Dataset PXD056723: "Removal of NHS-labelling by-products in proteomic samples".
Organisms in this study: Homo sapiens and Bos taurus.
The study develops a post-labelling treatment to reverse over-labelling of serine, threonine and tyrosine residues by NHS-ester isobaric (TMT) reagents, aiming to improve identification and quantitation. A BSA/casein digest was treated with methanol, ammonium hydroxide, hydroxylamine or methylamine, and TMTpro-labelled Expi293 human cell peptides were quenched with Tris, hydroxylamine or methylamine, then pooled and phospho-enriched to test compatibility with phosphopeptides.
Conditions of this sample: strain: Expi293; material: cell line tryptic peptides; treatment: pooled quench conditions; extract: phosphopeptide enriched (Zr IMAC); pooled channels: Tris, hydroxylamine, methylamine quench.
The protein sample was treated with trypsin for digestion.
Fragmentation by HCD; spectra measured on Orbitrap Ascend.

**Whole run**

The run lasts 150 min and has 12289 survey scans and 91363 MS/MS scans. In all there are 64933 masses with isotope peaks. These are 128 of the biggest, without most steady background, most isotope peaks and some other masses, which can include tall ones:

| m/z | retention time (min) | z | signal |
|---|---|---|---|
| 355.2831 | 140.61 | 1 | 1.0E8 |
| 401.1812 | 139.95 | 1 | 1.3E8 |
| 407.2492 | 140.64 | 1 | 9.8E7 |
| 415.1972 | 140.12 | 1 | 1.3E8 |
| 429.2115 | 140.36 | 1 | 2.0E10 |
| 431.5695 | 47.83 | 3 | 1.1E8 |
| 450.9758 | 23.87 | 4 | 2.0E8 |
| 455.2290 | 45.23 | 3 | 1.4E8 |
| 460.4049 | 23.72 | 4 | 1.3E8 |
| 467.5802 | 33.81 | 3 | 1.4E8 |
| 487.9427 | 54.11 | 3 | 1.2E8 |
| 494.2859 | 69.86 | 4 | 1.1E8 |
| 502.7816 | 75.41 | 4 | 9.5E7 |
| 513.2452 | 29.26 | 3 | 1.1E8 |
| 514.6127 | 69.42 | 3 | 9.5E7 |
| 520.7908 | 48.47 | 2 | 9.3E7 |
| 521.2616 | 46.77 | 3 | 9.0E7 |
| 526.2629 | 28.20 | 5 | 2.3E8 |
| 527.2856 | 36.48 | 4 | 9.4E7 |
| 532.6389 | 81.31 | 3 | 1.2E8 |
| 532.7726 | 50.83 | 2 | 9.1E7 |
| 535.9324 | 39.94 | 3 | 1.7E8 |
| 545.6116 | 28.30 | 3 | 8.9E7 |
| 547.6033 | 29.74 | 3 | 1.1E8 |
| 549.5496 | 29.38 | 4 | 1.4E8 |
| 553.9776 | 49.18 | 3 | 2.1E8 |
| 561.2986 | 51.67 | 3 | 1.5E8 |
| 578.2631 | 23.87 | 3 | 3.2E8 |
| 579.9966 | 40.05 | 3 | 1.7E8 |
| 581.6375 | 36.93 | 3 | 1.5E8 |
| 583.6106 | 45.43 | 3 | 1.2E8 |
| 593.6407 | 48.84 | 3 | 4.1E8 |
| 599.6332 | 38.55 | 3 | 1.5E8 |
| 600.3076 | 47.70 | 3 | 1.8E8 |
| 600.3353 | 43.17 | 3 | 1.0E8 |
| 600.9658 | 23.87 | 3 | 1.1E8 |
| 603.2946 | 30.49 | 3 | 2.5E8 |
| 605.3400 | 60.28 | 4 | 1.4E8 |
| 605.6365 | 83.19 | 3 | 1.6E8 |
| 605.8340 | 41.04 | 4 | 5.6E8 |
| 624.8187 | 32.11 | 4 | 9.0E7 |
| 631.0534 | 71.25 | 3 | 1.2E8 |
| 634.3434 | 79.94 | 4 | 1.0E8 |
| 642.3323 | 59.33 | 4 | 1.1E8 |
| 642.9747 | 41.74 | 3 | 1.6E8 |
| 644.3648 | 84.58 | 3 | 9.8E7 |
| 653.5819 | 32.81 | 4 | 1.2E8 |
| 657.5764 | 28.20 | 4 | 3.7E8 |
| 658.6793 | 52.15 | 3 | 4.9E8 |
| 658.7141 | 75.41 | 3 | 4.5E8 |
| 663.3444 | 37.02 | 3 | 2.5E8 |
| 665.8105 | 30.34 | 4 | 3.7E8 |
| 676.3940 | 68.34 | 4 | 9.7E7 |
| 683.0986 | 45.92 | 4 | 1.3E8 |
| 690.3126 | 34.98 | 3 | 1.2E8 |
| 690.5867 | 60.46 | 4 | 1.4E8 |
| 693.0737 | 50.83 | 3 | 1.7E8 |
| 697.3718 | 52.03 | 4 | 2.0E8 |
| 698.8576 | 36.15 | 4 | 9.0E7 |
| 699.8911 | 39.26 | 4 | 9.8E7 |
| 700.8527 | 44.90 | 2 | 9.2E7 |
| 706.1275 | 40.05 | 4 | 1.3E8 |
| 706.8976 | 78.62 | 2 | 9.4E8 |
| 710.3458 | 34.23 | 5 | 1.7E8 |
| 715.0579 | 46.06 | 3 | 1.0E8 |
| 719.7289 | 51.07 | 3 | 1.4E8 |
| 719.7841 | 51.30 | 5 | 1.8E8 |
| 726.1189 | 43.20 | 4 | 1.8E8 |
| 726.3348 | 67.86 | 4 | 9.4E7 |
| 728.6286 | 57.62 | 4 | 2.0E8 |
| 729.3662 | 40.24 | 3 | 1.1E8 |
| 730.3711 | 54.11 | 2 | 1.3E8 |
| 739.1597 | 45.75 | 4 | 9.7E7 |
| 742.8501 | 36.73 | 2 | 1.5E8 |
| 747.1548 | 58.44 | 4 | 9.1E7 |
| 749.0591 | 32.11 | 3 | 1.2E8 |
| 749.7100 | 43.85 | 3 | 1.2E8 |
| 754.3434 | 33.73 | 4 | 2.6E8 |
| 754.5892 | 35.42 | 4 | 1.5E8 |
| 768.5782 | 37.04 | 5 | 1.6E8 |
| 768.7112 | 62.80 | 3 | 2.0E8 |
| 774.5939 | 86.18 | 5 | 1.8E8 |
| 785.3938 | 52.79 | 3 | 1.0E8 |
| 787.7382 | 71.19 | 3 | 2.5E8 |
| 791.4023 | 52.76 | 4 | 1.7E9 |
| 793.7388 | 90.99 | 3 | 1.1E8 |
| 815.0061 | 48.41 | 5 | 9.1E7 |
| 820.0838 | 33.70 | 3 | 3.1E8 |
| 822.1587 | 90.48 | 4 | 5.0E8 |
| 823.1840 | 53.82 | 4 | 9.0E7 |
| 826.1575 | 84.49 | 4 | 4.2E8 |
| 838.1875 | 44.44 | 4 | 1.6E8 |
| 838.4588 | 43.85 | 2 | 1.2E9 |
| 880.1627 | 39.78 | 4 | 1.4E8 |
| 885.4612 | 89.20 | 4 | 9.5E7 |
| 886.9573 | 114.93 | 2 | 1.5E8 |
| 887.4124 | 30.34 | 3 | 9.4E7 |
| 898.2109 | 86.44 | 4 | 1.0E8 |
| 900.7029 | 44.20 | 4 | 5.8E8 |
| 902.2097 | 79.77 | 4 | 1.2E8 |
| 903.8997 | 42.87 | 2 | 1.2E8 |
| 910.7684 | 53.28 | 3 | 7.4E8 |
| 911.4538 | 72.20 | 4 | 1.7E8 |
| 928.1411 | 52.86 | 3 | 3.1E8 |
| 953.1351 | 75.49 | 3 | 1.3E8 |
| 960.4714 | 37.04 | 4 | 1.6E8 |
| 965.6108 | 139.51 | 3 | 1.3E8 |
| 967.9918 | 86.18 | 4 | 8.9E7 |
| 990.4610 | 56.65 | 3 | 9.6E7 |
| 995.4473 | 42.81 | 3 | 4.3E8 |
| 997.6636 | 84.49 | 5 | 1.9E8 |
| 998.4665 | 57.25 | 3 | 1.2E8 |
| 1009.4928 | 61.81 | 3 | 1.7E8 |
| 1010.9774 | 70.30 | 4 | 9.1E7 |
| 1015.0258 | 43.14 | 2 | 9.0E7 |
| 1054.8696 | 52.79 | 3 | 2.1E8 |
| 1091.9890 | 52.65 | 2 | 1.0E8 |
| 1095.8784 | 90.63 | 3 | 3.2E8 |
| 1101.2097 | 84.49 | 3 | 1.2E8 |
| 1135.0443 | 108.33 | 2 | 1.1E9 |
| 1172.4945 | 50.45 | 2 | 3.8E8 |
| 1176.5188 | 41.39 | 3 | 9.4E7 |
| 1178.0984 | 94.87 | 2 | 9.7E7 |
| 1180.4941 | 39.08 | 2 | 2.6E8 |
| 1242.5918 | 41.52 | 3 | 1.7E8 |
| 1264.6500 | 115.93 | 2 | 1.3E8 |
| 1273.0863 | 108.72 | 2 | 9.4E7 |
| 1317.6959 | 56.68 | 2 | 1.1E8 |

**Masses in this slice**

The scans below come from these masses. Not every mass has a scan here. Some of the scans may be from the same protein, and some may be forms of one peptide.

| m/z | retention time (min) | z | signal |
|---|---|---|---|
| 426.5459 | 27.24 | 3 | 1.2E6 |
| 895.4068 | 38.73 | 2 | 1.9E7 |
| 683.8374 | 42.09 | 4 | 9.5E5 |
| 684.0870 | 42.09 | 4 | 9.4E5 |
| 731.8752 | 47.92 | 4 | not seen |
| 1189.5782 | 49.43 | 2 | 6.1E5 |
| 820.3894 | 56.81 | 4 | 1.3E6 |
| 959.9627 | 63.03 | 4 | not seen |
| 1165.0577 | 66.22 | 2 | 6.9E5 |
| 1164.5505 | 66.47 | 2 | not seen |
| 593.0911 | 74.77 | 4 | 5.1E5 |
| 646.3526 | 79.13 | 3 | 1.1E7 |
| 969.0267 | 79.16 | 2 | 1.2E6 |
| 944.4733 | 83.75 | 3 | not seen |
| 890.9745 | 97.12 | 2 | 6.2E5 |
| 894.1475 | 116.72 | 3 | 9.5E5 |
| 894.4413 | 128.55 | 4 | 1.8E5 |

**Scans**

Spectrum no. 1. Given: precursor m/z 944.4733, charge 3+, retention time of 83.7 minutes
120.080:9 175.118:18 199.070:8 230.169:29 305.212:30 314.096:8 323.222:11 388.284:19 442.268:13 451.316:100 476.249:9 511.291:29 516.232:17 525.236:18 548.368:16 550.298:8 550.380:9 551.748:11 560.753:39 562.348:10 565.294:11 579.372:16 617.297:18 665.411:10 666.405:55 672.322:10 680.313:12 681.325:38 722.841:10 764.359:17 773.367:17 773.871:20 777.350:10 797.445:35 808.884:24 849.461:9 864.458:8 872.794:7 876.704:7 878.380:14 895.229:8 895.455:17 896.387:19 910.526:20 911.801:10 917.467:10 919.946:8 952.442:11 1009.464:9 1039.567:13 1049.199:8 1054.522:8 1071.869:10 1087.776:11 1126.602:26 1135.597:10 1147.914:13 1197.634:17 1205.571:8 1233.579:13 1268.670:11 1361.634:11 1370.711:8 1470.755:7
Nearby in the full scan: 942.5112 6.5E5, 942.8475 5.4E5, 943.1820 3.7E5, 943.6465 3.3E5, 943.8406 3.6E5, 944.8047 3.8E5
Peaks accounted for: 451.316 is y1 +K(tmtpro) | 579.372 is y2 +Q | 666.405 is y3 +S | 797.445 is y4 +M | 910.526 is y5 +L | 1039.567 is y6 +E | 1126.602 is y7 +S | 1197.634 is y8 +A | 1268.670 is y9 +A | 1470.755 is y11 +TT | 442.268 is b1 +(tmtpro)-H | 777.350 is b4 +S(ph)PA | 525.236 is b7^2 +GSQ | 560.753 is b8^2 +A | 1233.579 is b9 +L | 617.297 is b9^2 | 1361.634 is b10 +Q | 681.325 is b10^2 | 562.348 is y2-17 | 511.291 is b2-98 | 476.249 is b7-98^2 | 516.232 is b7-18^2 | 551.748 is b8-18^2 | 1135.597 is b9-98 | 672.322 is b10-18^2 | 722.841 is b11-18^2 | 773.367 is b12-18^2 | 808.884 is b13-18^2 | 952.442 is b16-18^2 | 1009.464 is b17-17^2 | 911.801 is precursor-98^3 | 305.212 is whole tag | 773.871 is b12-18^2 M+1
Peptide call: (tmtpro)-HS(ph)PAGSQALQTTAASELMSQK(tmtpro)
Probability: 0.95

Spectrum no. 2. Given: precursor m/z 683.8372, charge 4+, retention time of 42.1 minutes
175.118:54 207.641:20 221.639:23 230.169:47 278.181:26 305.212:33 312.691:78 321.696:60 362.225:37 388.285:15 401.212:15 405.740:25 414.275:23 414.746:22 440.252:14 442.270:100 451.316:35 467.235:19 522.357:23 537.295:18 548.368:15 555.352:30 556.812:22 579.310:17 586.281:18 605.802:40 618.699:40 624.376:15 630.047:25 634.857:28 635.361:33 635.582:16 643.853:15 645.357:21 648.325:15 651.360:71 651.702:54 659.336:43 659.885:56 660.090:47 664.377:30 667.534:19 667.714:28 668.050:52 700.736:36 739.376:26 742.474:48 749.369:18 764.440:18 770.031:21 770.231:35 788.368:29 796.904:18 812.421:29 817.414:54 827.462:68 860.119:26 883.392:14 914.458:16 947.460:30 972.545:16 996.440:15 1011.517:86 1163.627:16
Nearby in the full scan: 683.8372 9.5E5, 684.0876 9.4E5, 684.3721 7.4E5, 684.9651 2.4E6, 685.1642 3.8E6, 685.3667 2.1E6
Peaks accounted for: 175.118 is y1 +R | 401.212 is y3 +PE | 817.414 is y7 | 914.458 is y8 +P | 1011.517 is y9 +P | 788.368 is y14^2 | 996.440 is y18^2 | 442.270 is b1 +(tmtpro)-H | 221.639 is b1^2 | 555.352 is b2 +L | 278.181 is b2^2 | 321.696 is b3^2 +S | 414.746 is b5^2 +VS | 579.310 is b8^2 +SQN | 739.376 is y14-98^2 | 947.460 is y18-98^2 | 624.376 is b3-18 | 312.691 is b3-18^2 | 362.225 is b4-18^2 | 405.740 is b5-18^2 | 812.421 is b13-98^2 | 414.275 is a1 | 659.336 is precursor-98^4 | 305.212 is whole tag
Peptide call: (tmtpro)-HLSVSSQNPGRSS(ph)PPPGYVPER
Probability: 0.75
Runners-up: (tmtpro)-HLSVSSQNPGRS(ph)SPPPGYVPER (confidence 0.20)
Localization is not certain.

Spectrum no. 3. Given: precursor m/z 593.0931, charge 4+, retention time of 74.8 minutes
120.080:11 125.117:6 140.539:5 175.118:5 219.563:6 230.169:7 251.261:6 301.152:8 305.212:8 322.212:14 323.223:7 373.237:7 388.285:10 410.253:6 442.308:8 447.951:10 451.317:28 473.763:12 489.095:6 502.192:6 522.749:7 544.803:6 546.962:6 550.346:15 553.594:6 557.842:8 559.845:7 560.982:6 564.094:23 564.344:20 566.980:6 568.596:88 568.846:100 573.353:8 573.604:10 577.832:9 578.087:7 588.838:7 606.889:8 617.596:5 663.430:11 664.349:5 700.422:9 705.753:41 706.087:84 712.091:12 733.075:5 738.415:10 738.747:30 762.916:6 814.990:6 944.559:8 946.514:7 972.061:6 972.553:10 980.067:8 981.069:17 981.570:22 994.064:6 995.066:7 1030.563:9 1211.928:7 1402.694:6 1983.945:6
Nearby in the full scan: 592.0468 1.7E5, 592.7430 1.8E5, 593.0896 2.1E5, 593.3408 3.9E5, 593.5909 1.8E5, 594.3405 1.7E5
Peaks accounted for: 451.317 is y1 +K(tmtpro) | 442.308 is y2^2 +K(tmtpro) | 550.346 is y4^2 +SE | 606.889 is y5^2 +L | 663.430 is y6^2 +I | 814.990 is y9^2 +TSD | 522.749 is b6^2 | 322.212 is b3-98^2 | 946.514 is b6-98 | 473.763 is b6-98^2 | 568.596 is precursor-98^4 | 588.838 is precursor-17^4 | 305.212 is whole tag | 568.846 is precursor-98^4 M+1
Peptide call: (tmtpro)-RIS(ph)TSDILSEK(tmtpro)K(tmtpro)
Probability: 0.95

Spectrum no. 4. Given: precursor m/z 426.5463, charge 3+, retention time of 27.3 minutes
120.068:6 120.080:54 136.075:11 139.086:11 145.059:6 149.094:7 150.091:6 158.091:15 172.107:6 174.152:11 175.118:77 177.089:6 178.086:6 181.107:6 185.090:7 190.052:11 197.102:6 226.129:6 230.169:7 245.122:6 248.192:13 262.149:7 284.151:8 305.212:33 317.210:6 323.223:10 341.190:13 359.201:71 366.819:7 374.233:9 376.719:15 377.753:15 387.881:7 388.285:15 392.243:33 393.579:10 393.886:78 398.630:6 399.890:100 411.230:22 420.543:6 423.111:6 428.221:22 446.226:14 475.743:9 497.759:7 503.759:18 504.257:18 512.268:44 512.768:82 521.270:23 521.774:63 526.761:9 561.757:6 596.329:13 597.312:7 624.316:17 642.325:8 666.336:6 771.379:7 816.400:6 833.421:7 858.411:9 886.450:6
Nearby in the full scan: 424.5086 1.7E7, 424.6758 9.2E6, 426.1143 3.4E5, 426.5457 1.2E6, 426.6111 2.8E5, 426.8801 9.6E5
Peaks accounted for: 175.118 is y1 +R | 262.149 is y2 +S | 359.201 is y3 +P | 392.243 is b1 +(tmtpro)-S | 596.329 is b3 +FG | 376.719 is b4^2 +R | 158.091 is y1-17 | 245.122 is y2-17 | 341.190 is y3-18 | 428.221 is y4-98 | 411.230 is b5-98^2 | 393.886 is precursor-98^3 | 420.543 is precursor-18^3 | 120.080 is imm(F) | 305.212 is whole tag
Peptide call: (tmtpro)-SFGRS(ph)PSR
Probability: 0.99

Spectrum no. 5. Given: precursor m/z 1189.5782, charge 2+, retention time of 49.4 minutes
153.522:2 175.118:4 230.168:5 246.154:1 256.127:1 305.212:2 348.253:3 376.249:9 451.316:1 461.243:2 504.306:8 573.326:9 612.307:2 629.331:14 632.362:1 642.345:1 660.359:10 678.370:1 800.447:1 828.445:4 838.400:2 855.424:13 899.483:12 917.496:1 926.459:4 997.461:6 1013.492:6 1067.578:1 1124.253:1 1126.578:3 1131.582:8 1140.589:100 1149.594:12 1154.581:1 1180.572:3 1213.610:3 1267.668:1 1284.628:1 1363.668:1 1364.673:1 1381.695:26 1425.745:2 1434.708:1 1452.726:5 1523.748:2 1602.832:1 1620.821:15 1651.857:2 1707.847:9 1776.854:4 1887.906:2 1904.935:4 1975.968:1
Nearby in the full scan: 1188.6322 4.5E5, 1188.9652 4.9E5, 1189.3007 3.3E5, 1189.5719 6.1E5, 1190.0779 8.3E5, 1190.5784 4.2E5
Peaks accounted for: 175.118 is y1 +R | 246.154 is y2 +A | 461.243 is y4 +SQ | 629.331 is y6 +PA | 855.424 is y8 +PE | 926.459 is y9 +A | 1013.492 is y10 +S | 1126.578 is y11 +L | 1213.610 is y12 +S | 1381.695 is y14 +PA | 1452.726 is y15 +A | 1620.821 is y17 +PA | 1707.847 is y18 +S | 376.249 is b1 +(tmtpro)-A | 504.306 is b2 +Q | 997.461 is b7 | 612.307 is y6-17 | 838.400 is y8-17 | 1364.673 is y14-17 | 1904.935 is y20-98 | 573.326 is b3-98 | 660.359 is b4-98 | 828.445 is b6-98 | 899.483 is b7-98 | 1067.578 is b9-98 | 1425.745 is b13-98 | 1651.857 is b15-98 | 348.253 is a1 | 1140.589 is precursor-98^2 | 1180.572 is precursor-18^2 | 256.127 is internal-SPA | 305.212 is whole tag
Peptide call: (tmtpro)-AQS(ph)SPAAPASLSAPEPASQAR
Probability: 0.80
Runners-up: (tmtpro)-AQSS(ph)PAAPASLSAPEPASQAR (confidence 0.15)
Localization is not certain.

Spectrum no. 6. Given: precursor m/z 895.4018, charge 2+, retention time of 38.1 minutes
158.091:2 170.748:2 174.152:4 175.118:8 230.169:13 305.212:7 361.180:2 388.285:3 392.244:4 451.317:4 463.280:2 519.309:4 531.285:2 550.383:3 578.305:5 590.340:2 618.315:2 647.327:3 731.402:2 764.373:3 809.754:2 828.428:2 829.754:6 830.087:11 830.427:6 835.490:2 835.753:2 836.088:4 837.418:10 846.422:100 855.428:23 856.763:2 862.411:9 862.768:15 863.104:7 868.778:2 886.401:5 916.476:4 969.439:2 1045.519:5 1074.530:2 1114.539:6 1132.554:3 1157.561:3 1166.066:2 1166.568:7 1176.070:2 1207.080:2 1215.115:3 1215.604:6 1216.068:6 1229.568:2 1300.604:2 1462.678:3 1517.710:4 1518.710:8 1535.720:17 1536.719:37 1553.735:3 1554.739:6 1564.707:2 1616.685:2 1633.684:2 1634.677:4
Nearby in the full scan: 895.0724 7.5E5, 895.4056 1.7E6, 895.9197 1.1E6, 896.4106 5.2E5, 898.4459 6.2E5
Peaks accounted for: 175.118 is y1 +R | 531.285 is y4 +VQE | 618.315 is y5 +S | 731.402 is y6 +L | 916.476 is y8 +NA | 1045.519 is y9 +E | 392.244 is b1 +(tmtpro)-S | 463.280 is b2 +A | 578.305 is b3 +D | 158.091 is y1-17 | 1114.539 is y10-98 | 1229.568 is y11-98 | 1300.604 is y12-98 | 647.327 is b4-98 | 1074.530 is b8-98 | 846.422 is precursor-98^2 | 886.401 is precursor-18^2 | 305.212 is whole tag
Peptide call: (tmtpro)-SADS(ph)ENALSVQER
Probability: 0.90

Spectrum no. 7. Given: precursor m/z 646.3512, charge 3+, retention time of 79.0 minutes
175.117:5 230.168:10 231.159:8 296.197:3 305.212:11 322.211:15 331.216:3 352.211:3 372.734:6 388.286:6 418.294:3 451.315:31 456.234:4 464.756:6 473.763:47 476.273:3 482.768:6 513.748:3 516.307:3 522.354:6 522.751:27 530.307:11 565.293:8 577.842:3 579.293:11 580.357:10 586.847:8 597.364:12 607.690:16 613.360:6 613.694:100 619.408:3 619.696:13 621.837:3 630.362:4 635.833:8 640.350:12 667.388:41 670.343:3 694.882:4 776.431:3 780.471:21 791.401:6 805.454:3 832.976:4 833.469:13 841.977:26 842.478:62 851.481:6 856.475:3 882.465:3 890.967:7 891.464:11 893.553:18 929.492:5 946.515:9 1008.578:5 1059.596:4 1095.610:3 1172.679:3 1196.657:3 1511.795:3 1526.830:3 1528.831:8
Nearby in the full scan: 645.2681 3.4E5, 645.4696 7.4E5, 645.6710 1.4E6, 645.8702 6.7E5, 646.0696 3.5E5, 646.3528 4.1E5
Peaks accounted for: 451.315 is y1 +K(tmtpro) | 580.357 is y2 +E | 667.388 is y3 +S | 780.471 is y4 +L | 893.553 is y5 +I | 1008.578 is y6 +D | 1095.610 is y7 +S | 1196.657 is y8 +T | 231.159 is b1^2 +(tmtpro)-R | 522.751 is b6^2 | 579.293 is b7^2 +I | 635.833 is b8^2 +L | 322.211 is b3-98^2 | 372.734 is b4-98^2 | 456.234 is b5-18^2 | 946.515 is b6-98 | 473.763 is b6-98^2 | 513.748 is b6-18^2 | 1059.596 is b7-98 | 530.307 is b7-98^2 | 1172.679 is b8-98 | 586.847 is b8-98^2 | 630.362 is b9-98^2 | 670.343 is b9-18^2 | 694.882 is b10-98^2 | 613.694 is precursor-98^3 | 640.350 is precursor-18^3 | 305.212 is whole tag
Peptide call: (tmtpro)-RIS(ph)TSDILSEK(tmtpro)
Probability: 0.95

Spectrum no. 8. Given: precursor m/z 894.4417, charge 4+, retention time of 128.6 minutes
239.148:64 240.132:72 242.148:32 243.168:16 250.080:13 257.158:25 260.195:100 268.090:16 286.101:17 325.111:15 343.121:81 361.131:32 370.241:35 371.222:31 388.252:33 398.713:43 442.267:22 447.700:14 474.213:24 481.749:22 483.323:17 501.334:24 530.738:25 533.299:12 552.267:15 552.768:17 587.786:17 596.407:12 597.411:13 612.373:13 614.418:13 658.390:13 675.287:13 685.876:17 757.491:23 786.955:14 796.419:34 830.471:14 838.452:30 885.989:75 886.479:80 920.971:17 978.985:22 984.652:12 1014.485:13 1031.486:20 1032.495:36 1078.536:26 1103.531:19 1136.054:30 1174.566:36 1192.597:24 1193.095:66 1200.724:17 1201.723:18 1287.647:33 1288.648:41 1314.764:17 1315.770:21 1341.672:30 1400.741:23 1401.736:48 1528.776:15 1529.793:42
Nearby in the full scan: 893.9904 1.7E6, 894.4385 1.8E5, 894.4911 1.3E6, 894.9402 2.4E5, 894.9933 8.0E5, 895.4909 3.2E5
Peaks accounted for: 920.971 is y15^2 | 1078.536 is y18^2 +SLD | 1136.054 is y19^2 +D | 1192.597 is y20^2 +L | 442.267 is b1 +(tmtpro)-H | 257.158 is b2^2 +A | 612.373 is b3 +V | 447.700 is b5^2 +S(ph)D | 1103.531 is b17^2 | 796.419 is b5-98 | 398.713 is b5-98^2 | 530.738 is b7-18^2 | 1193.095 is y20^2 M+1
Peptide call: (tmtpro)-HAVS(ph)DPSILDSLDLNEDEREVLINNINR
Probability: 0.90

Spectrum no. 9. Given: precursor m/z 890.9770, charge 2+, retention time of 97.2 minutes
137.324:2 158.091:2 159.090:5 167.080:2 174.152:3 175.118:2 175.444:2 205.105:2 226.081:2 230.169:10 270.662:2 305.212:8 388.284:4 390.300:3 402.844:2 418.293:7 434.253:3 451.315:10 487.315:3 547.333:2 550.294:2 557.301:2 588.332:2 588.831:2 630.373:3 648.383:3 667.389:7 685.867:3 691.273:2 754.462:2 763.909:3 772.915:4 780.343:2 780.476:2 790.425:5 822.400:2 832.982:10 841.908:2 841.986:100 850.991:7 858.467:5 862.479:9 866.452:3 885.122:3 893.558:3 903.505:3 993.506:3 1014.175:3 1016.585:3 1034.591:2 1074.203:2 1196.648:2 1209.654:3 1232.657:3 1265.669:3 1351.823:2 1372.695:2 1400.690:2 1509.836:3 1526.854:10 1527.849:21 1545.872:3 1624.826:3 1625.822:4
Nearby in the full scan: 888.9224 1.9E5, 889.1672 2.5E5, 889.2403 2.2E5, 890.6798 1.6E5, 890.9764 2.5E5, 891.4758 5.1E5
Relative to scan 7, this peptide measures about 156.09 Da lighter. The peaks in common include scan 7's y1, y3, y4, y5 and y8.
Peaks accounted for: 451.315 is y1 +K(tmtpro) | 667.389 is y3 +SE | 780.476 is y4 +L | 893.558 is y5 +I | 1196.648 is y8 +TSD | 418.293 is b1 +(tmtpro)-I | 1265.669 is y9-98 | 487.315 is b2-98 | 790.425 is b5-98 | 903.505 is b6-98 | 1016.585 is b7-98 | 1232.657 is b9-98 | 390.300 is a1 | 557.301 is a2 | 841.986 is precursor-98^2 | 305.212 is whole tag
Peptide call: (tmtpro)-IS(ph)TSDILSEK(tmtpro)
Probability: 0.80
Runners-up: (tmtpro)-ISTS(ph)DILSEK(tmtpro) (confidence 0.15)
Localization is not certain.

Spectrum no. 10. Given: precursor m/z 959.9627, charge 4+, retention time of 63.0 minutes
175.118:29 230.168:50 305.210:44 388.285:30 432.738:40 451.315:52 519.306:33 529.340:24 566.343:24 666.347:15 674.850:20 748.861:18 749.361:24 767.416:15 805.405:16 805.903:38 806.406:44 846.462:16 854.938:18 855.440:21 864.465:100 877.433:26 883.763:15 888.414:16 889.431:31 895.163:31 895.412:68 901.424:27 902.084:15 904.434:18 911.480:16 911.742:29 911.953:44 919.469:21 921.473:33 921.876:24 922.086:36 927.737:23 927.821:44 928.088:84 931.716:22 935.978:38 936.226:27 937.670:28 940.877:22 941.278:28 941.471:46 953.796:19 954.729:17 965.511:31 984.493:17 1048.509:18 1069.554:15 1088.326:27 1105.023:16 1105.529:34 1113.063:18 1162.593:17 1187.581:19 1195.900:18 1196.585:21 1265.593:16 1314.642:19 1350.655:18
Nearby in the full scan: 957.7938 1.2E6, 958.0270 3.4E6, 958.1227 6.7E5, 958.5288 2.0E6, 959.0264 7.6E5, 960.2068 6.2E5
Peaks accounted for: 451.315 is y1 +K(tmtpro) | 566.343 is y2 +D | 767.416 is y4 +SN | 864.465 is y5 +P | 432.738 is y5^2 | 965.511 is y6 +T | 674.850 is y10^2 | 519.306 is b2 +(tmtpro)-VD | 748.861 is b11^2 | 805.405 is b12^2 +L | 854.938 is b13^2 +V | 1105.023 is b17^2 | 846.462 is y5-18 | 305.210 is whole tag | 749.361 is b11^2 M+1 | 855.440 is b13^2 M+1 | 1105.529 is b17^2 M+1
Peptide call: (tmtpro)-VDLHTSGEHSELVQEENLS(ph)PGTQTPSNDK(tmtpro)
Probability: 0.85
Runners-up: another sequence or form (confidence 0.15)

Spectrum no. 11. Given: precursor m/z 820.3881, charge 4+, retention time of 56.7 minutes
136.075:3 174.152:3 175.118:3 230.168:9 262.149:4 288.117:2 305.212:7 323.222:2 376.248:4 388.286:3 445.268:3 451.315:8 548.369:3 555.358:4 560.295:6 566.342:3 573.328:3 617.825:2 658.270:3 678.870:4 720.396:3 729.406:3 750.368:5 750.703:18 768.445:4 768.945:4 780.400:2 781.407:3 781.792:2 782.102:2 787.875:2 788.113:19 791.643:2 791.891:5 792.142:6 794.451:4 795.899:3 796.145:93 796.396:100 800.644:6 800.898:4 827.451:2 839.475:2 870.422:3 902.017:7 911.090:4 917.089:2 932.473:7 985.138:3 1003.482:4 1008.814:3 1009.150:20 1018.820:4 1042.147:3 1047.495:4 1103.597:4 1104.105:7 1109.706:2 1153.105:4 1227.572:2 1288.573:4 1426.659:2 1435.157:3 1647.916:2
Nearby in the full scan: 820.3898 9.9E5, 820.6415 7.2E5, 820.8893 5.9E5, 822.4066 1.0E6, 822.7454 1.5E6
Peaks accounted for: 451.315 is y1 +K(tmtpro) | 566.342 is y2 +D | 729.406 is y3 +Y | 678.870 is y8^2 | 750.368 is y15^3 | 376.248 is b1 +(tmtpro)-A | 573.328 is b3-98 | 720.396 is b4-98 | 932.473 is b6-98 | 795.899 is precursor-98^4 | 136.075 is imm(Y) | 305.212 is whole tag
Peptide call: (tmtpro)-AQS(ph)FPDNRQEYSDRETQLYDK(tmtpro)
Probability: 0.75
Runners-up: (tmtpro)-AQSFPDNRQEY(ph)SDRETQLYDK(tmtpro) (confidence 0.05); another sequence or form (confidence 0.20)
Localization is not certain.

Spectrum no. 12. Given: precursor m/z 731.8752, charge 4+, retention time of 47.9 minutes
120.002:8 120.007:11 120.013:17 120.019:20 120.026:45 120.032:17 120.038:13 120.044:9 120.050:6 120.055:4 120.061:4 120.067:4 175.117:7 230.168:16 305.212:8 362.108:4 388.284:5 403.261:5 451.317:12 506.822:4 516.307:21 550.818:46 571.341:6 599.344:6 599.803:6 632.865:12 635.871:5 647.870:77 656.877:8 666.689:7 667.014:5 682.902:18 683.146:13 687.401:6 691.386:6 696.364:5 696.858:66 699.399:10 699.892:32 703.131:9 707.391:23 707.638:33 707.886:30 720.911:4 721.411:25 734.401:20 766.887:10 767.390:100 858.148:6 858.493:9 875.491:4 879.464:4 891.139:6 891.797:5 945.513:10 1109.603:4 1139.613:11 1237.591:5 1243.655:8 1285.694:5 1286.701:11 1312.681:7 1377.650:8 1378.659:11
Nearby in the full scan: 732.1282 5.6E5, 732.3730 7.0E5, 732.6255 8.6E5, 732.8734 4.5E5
Peaks accounted for: no ion series assigned
Peptide call: not identified

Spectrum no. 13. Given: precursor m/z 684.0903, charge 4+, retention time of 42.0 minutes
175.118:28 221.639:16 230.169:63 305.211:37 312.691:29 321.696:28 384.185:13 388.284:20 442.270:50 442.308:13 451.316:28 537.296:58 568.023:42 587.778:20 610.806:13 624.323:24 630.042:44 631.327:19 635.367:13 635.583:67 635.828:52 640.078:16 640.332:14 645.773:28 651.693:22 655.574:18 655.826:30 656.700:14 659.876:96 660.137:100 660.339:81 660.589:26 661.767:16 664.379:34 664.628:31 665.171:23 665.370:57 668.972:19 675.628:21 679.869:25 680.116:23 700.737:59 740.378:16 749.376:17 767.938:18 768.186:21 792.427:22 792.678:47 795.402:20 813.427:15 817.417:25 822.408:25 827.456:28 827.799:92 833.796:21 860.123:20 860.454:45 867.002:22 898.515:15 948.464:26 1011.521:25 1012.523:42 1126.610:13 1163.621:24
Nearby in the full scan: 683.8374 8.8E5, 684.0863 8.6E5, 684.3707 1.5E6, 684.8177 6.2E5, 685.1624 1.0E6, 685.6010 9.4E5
Peaks accounted for: no ion series assigned
Peptide call: unassigned

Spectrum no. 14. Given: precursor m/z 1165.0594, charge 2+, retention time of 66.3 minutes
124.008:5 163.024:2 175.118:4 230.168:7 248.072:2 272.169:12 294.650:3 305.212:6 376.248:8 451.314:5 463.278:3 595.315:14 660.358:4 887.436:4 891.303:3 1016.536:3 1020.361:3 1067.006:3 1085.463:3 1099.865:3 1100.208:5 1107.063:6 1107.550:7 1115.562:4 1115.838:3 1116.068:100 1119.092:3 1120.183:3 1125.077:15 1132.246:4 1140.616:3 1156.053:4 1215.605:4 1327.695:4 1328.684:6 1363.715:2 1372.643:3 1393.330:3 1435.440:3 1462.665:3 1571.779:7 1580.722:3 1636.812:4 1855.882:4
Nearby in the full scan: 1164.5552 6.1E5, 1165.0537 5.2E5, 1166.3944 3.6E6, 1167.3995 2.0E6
Peaks accounted for: 175.118 is y1 +R | 272.169 is y2 +P | 595.315 is y5 +PPE | 1215.605 is y10 | 1328.684 is y11 +I | 1571.779 is y14 +AGD | 376.248 is b1 +(tmtpro)-A | 463.278 is b2 +S | 1855.882 is y17-98 | 660.358 is b4-98 | 1016.536 is b8-98 | 1636.812 is b13-98 | 1116.068 is precursor-98^2 | 1156.053 is precursor-18^2 | 305.212 is whole tag
Peptide call: (tmtpro)-ASQS(ph)AGDIN(deam)TIYQPPEPR
Probability: 0.45
Runners-up: (tmtpro)-ASQS(ph)AGDINTIYQ(deam)PPEPR (confidence 0.40); (tmtpro)-ASQS(ph)AGDINTIYQPPEPR selected as M+1 (confidence 0.05)
Deamidation and a 13C precursor both add about 1 Da.

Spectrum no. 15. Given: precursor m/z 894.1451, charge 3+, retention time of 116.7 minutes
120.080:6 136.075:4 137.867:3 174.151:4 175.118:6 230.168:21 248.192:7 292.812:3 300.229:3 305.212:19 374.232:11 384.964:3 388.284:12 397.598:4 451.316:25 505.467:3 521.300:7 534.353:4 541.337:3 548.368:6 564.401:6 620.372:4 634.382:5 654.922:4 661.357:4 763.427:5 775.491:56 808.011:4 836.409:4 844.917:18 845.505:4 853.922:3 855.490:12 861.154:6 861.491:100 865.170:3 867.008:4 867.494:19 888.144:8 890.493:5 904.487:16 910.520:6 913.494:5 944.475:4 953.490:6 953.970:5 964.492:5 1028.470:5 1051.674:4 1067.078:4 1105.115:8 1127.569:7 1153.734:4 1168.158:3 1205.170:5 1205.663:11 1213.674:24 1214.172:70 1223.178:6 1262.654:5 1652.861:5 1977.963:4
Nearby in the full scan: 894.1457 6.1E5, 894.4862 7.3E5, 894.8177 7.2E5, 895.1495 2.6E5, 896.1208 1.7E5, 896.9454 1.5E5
Peaks accounted for: 451.316 is y1 +K(tmtpro) | 564.401 is y2 +L | 775.491 is y4 +PN | 654.922 is y6^2 +TK(tmtpro) | 867.008 is y9^2 +NYF | 910.520 is y10^2 +S | 1105.115 is y13^2 +FLE | 953.490 is b10^2 | 521.300 is b2-98 | 634.382 is b3-98 | 763.427 is b4-98 | 964.492 is b6-98 | 1127.569 is b7-98 | 904.487 is b10-98^2 | 944.475 is b10-18^2 | 861.491 is precursor-98^3 | 888.144 is precursor-18^3 | 534.353 is internal-TK(tmtpro) | 120.080 is imm(F) | 136.075 is imm(Y) | 305.212 is whole tag
Peptide call: (tmtpro)-S(ph)FLESNYFTK(tmtpro)PNLK(tmtpro)
Probability: 0.99

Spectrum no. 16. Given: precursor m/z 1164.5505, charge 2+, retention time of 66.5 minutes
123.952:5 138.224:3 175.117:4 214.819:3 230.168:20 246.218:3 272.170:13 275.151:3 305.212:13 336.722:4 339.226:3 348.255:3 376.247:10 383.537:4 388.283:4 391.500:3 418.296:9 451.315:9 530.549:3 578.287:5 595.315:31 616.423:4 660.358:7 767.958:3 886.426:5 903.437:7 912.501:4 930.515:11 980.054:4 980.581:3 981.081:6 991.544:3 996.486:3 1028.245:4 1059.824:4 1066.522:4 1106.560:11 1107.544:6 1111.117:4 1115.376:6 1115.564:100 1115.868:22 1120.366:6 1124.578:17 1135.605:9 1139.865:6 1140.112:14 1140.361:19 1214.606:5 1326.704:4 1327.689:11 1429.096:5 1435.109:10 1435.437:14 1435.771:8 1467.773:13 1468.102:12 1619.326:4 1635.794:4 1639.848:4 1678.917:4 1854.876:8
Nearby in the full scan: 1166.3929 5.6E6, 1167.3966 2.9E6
Peaks accounted for: 175.117 is y1 +R | 272.170 is y2 +P | 595.315 is y5 +PPE | 886.426 is y7 +YQ | 1214.606 is y10 +NTI | 1327.689 is y11 +I | 376.247 is b1 +(tmtpro)-A | 578.287 is y5-17 | 1854.876 is y17-98 | 660.358 is b4-98 | 903.437 is b7-98 | 348.255 is a1 | 1115.564 is precursor-98^2 | 305.212 is whole tag
Peptide call: (tmtpro)-ASQS(ph)AGDINTIYQPPEPR
Probability: 0.75
Runners-up: (tmtpro)-AS(ph)QSAGDINTIYQPPEPR (confidence 0.15)
Localization is not certain.

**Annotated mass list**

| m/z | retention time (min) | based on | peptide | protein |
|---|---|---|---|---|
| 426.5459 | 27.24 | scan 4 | (tmtpro)-SFGRS(ph)PSR | ZFC3H1 |
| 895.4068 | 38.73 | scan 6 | (tmtpro)-SADS(ph)ENALSVQER | MAP3K3 |
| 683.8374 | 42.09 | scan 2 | (tmtpro)-HLSVSSQNPGRSS(ph)PPPGYVPER (site uncertain) | MAP3K3 |
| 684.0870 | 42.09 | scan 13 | unknown | - |
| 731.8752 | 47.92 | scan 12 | unknown | - |
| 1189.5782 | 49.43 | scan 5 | (tmtpro)-AQS(ph)SPAAPASLSAPEPASQAR (site uncertain) | HDAC7 |
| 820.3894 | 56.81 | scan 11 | (tmtpro)-AQS(ph)FPDNRQEYSDRETQLYDK(tmtpro) (site uncertain) | MAP3K3 |
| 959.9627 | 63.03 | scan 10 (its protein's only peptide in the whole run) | (tmtpro)-VDLHTSGEHSELVQEENLS(ph)PGTQTPSNDK(tmtpro) | ZNF281 (rests on one peptide) |
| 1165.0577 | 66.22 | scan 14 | (tmtpro)-ASQS(ph)AGDIN(deam)TIYQPPEPR (uncertain) | MAP3K3 |
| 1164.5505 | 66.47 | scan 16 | (tmtpro)-ASQS(ph)AGDINTIYQPPEPR (site uncertain) | MAP3K3 |
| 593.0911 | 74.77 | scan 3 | (tmtpro)-RIS(ph)TSDILSEK(tmtpro)K(tmtpro) | ZFC3H1 |
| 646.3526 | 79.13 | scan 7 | (tmtpro)-RIS(ph)TSDILSEK(tmtpro) | ZFC3H1 |
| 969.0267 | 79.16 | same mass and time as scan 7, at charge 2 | (tmtpro)-RIS(ph)TSDILSEK(tmtpro) | ZFC3H1 |
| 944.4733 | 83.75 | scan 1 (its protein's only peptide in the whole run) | (tmtpro)-HS(ph)PAGSQALQTTAASELMSQK(tmtpro) | NFXL1 (rests on one peptide) |
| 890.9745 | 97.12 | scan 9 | (tmtpro)-IS(ph)TSDILSEK(tmtpro) (site uncertain) | ZFC3H1 |
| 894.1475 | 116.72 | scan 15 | (tmtpro)-S(ph)FLESNYFTK(tmtpro)PNLK(tmtpro) | ZFC3H1 |
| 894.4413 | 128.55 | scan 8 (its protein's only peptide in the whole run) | (tmtpro)-HAVS(ph)DPSILDSLDLNEDEREVLINNINR | EIF2S1 (rests on one peptide) |

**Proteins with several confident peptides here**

- Scans 2, 6, 11, 14 and 16: 4 peptides of Mitogen-activated protein kinase kinase kinase 3 (MAP3K3, Q99759). These scans cover residues 144-161, 164-185, 248-268 and 337-349 of its 626 residues.
- Scans 3, 4, 7, 9 and 15: 5 peptides of Zinc finger C3H1 domain-containing protein (ZFC3H1, O60293). These scans cover residues 202-209, 350-361 and 1046-1059 of its 1989 residues.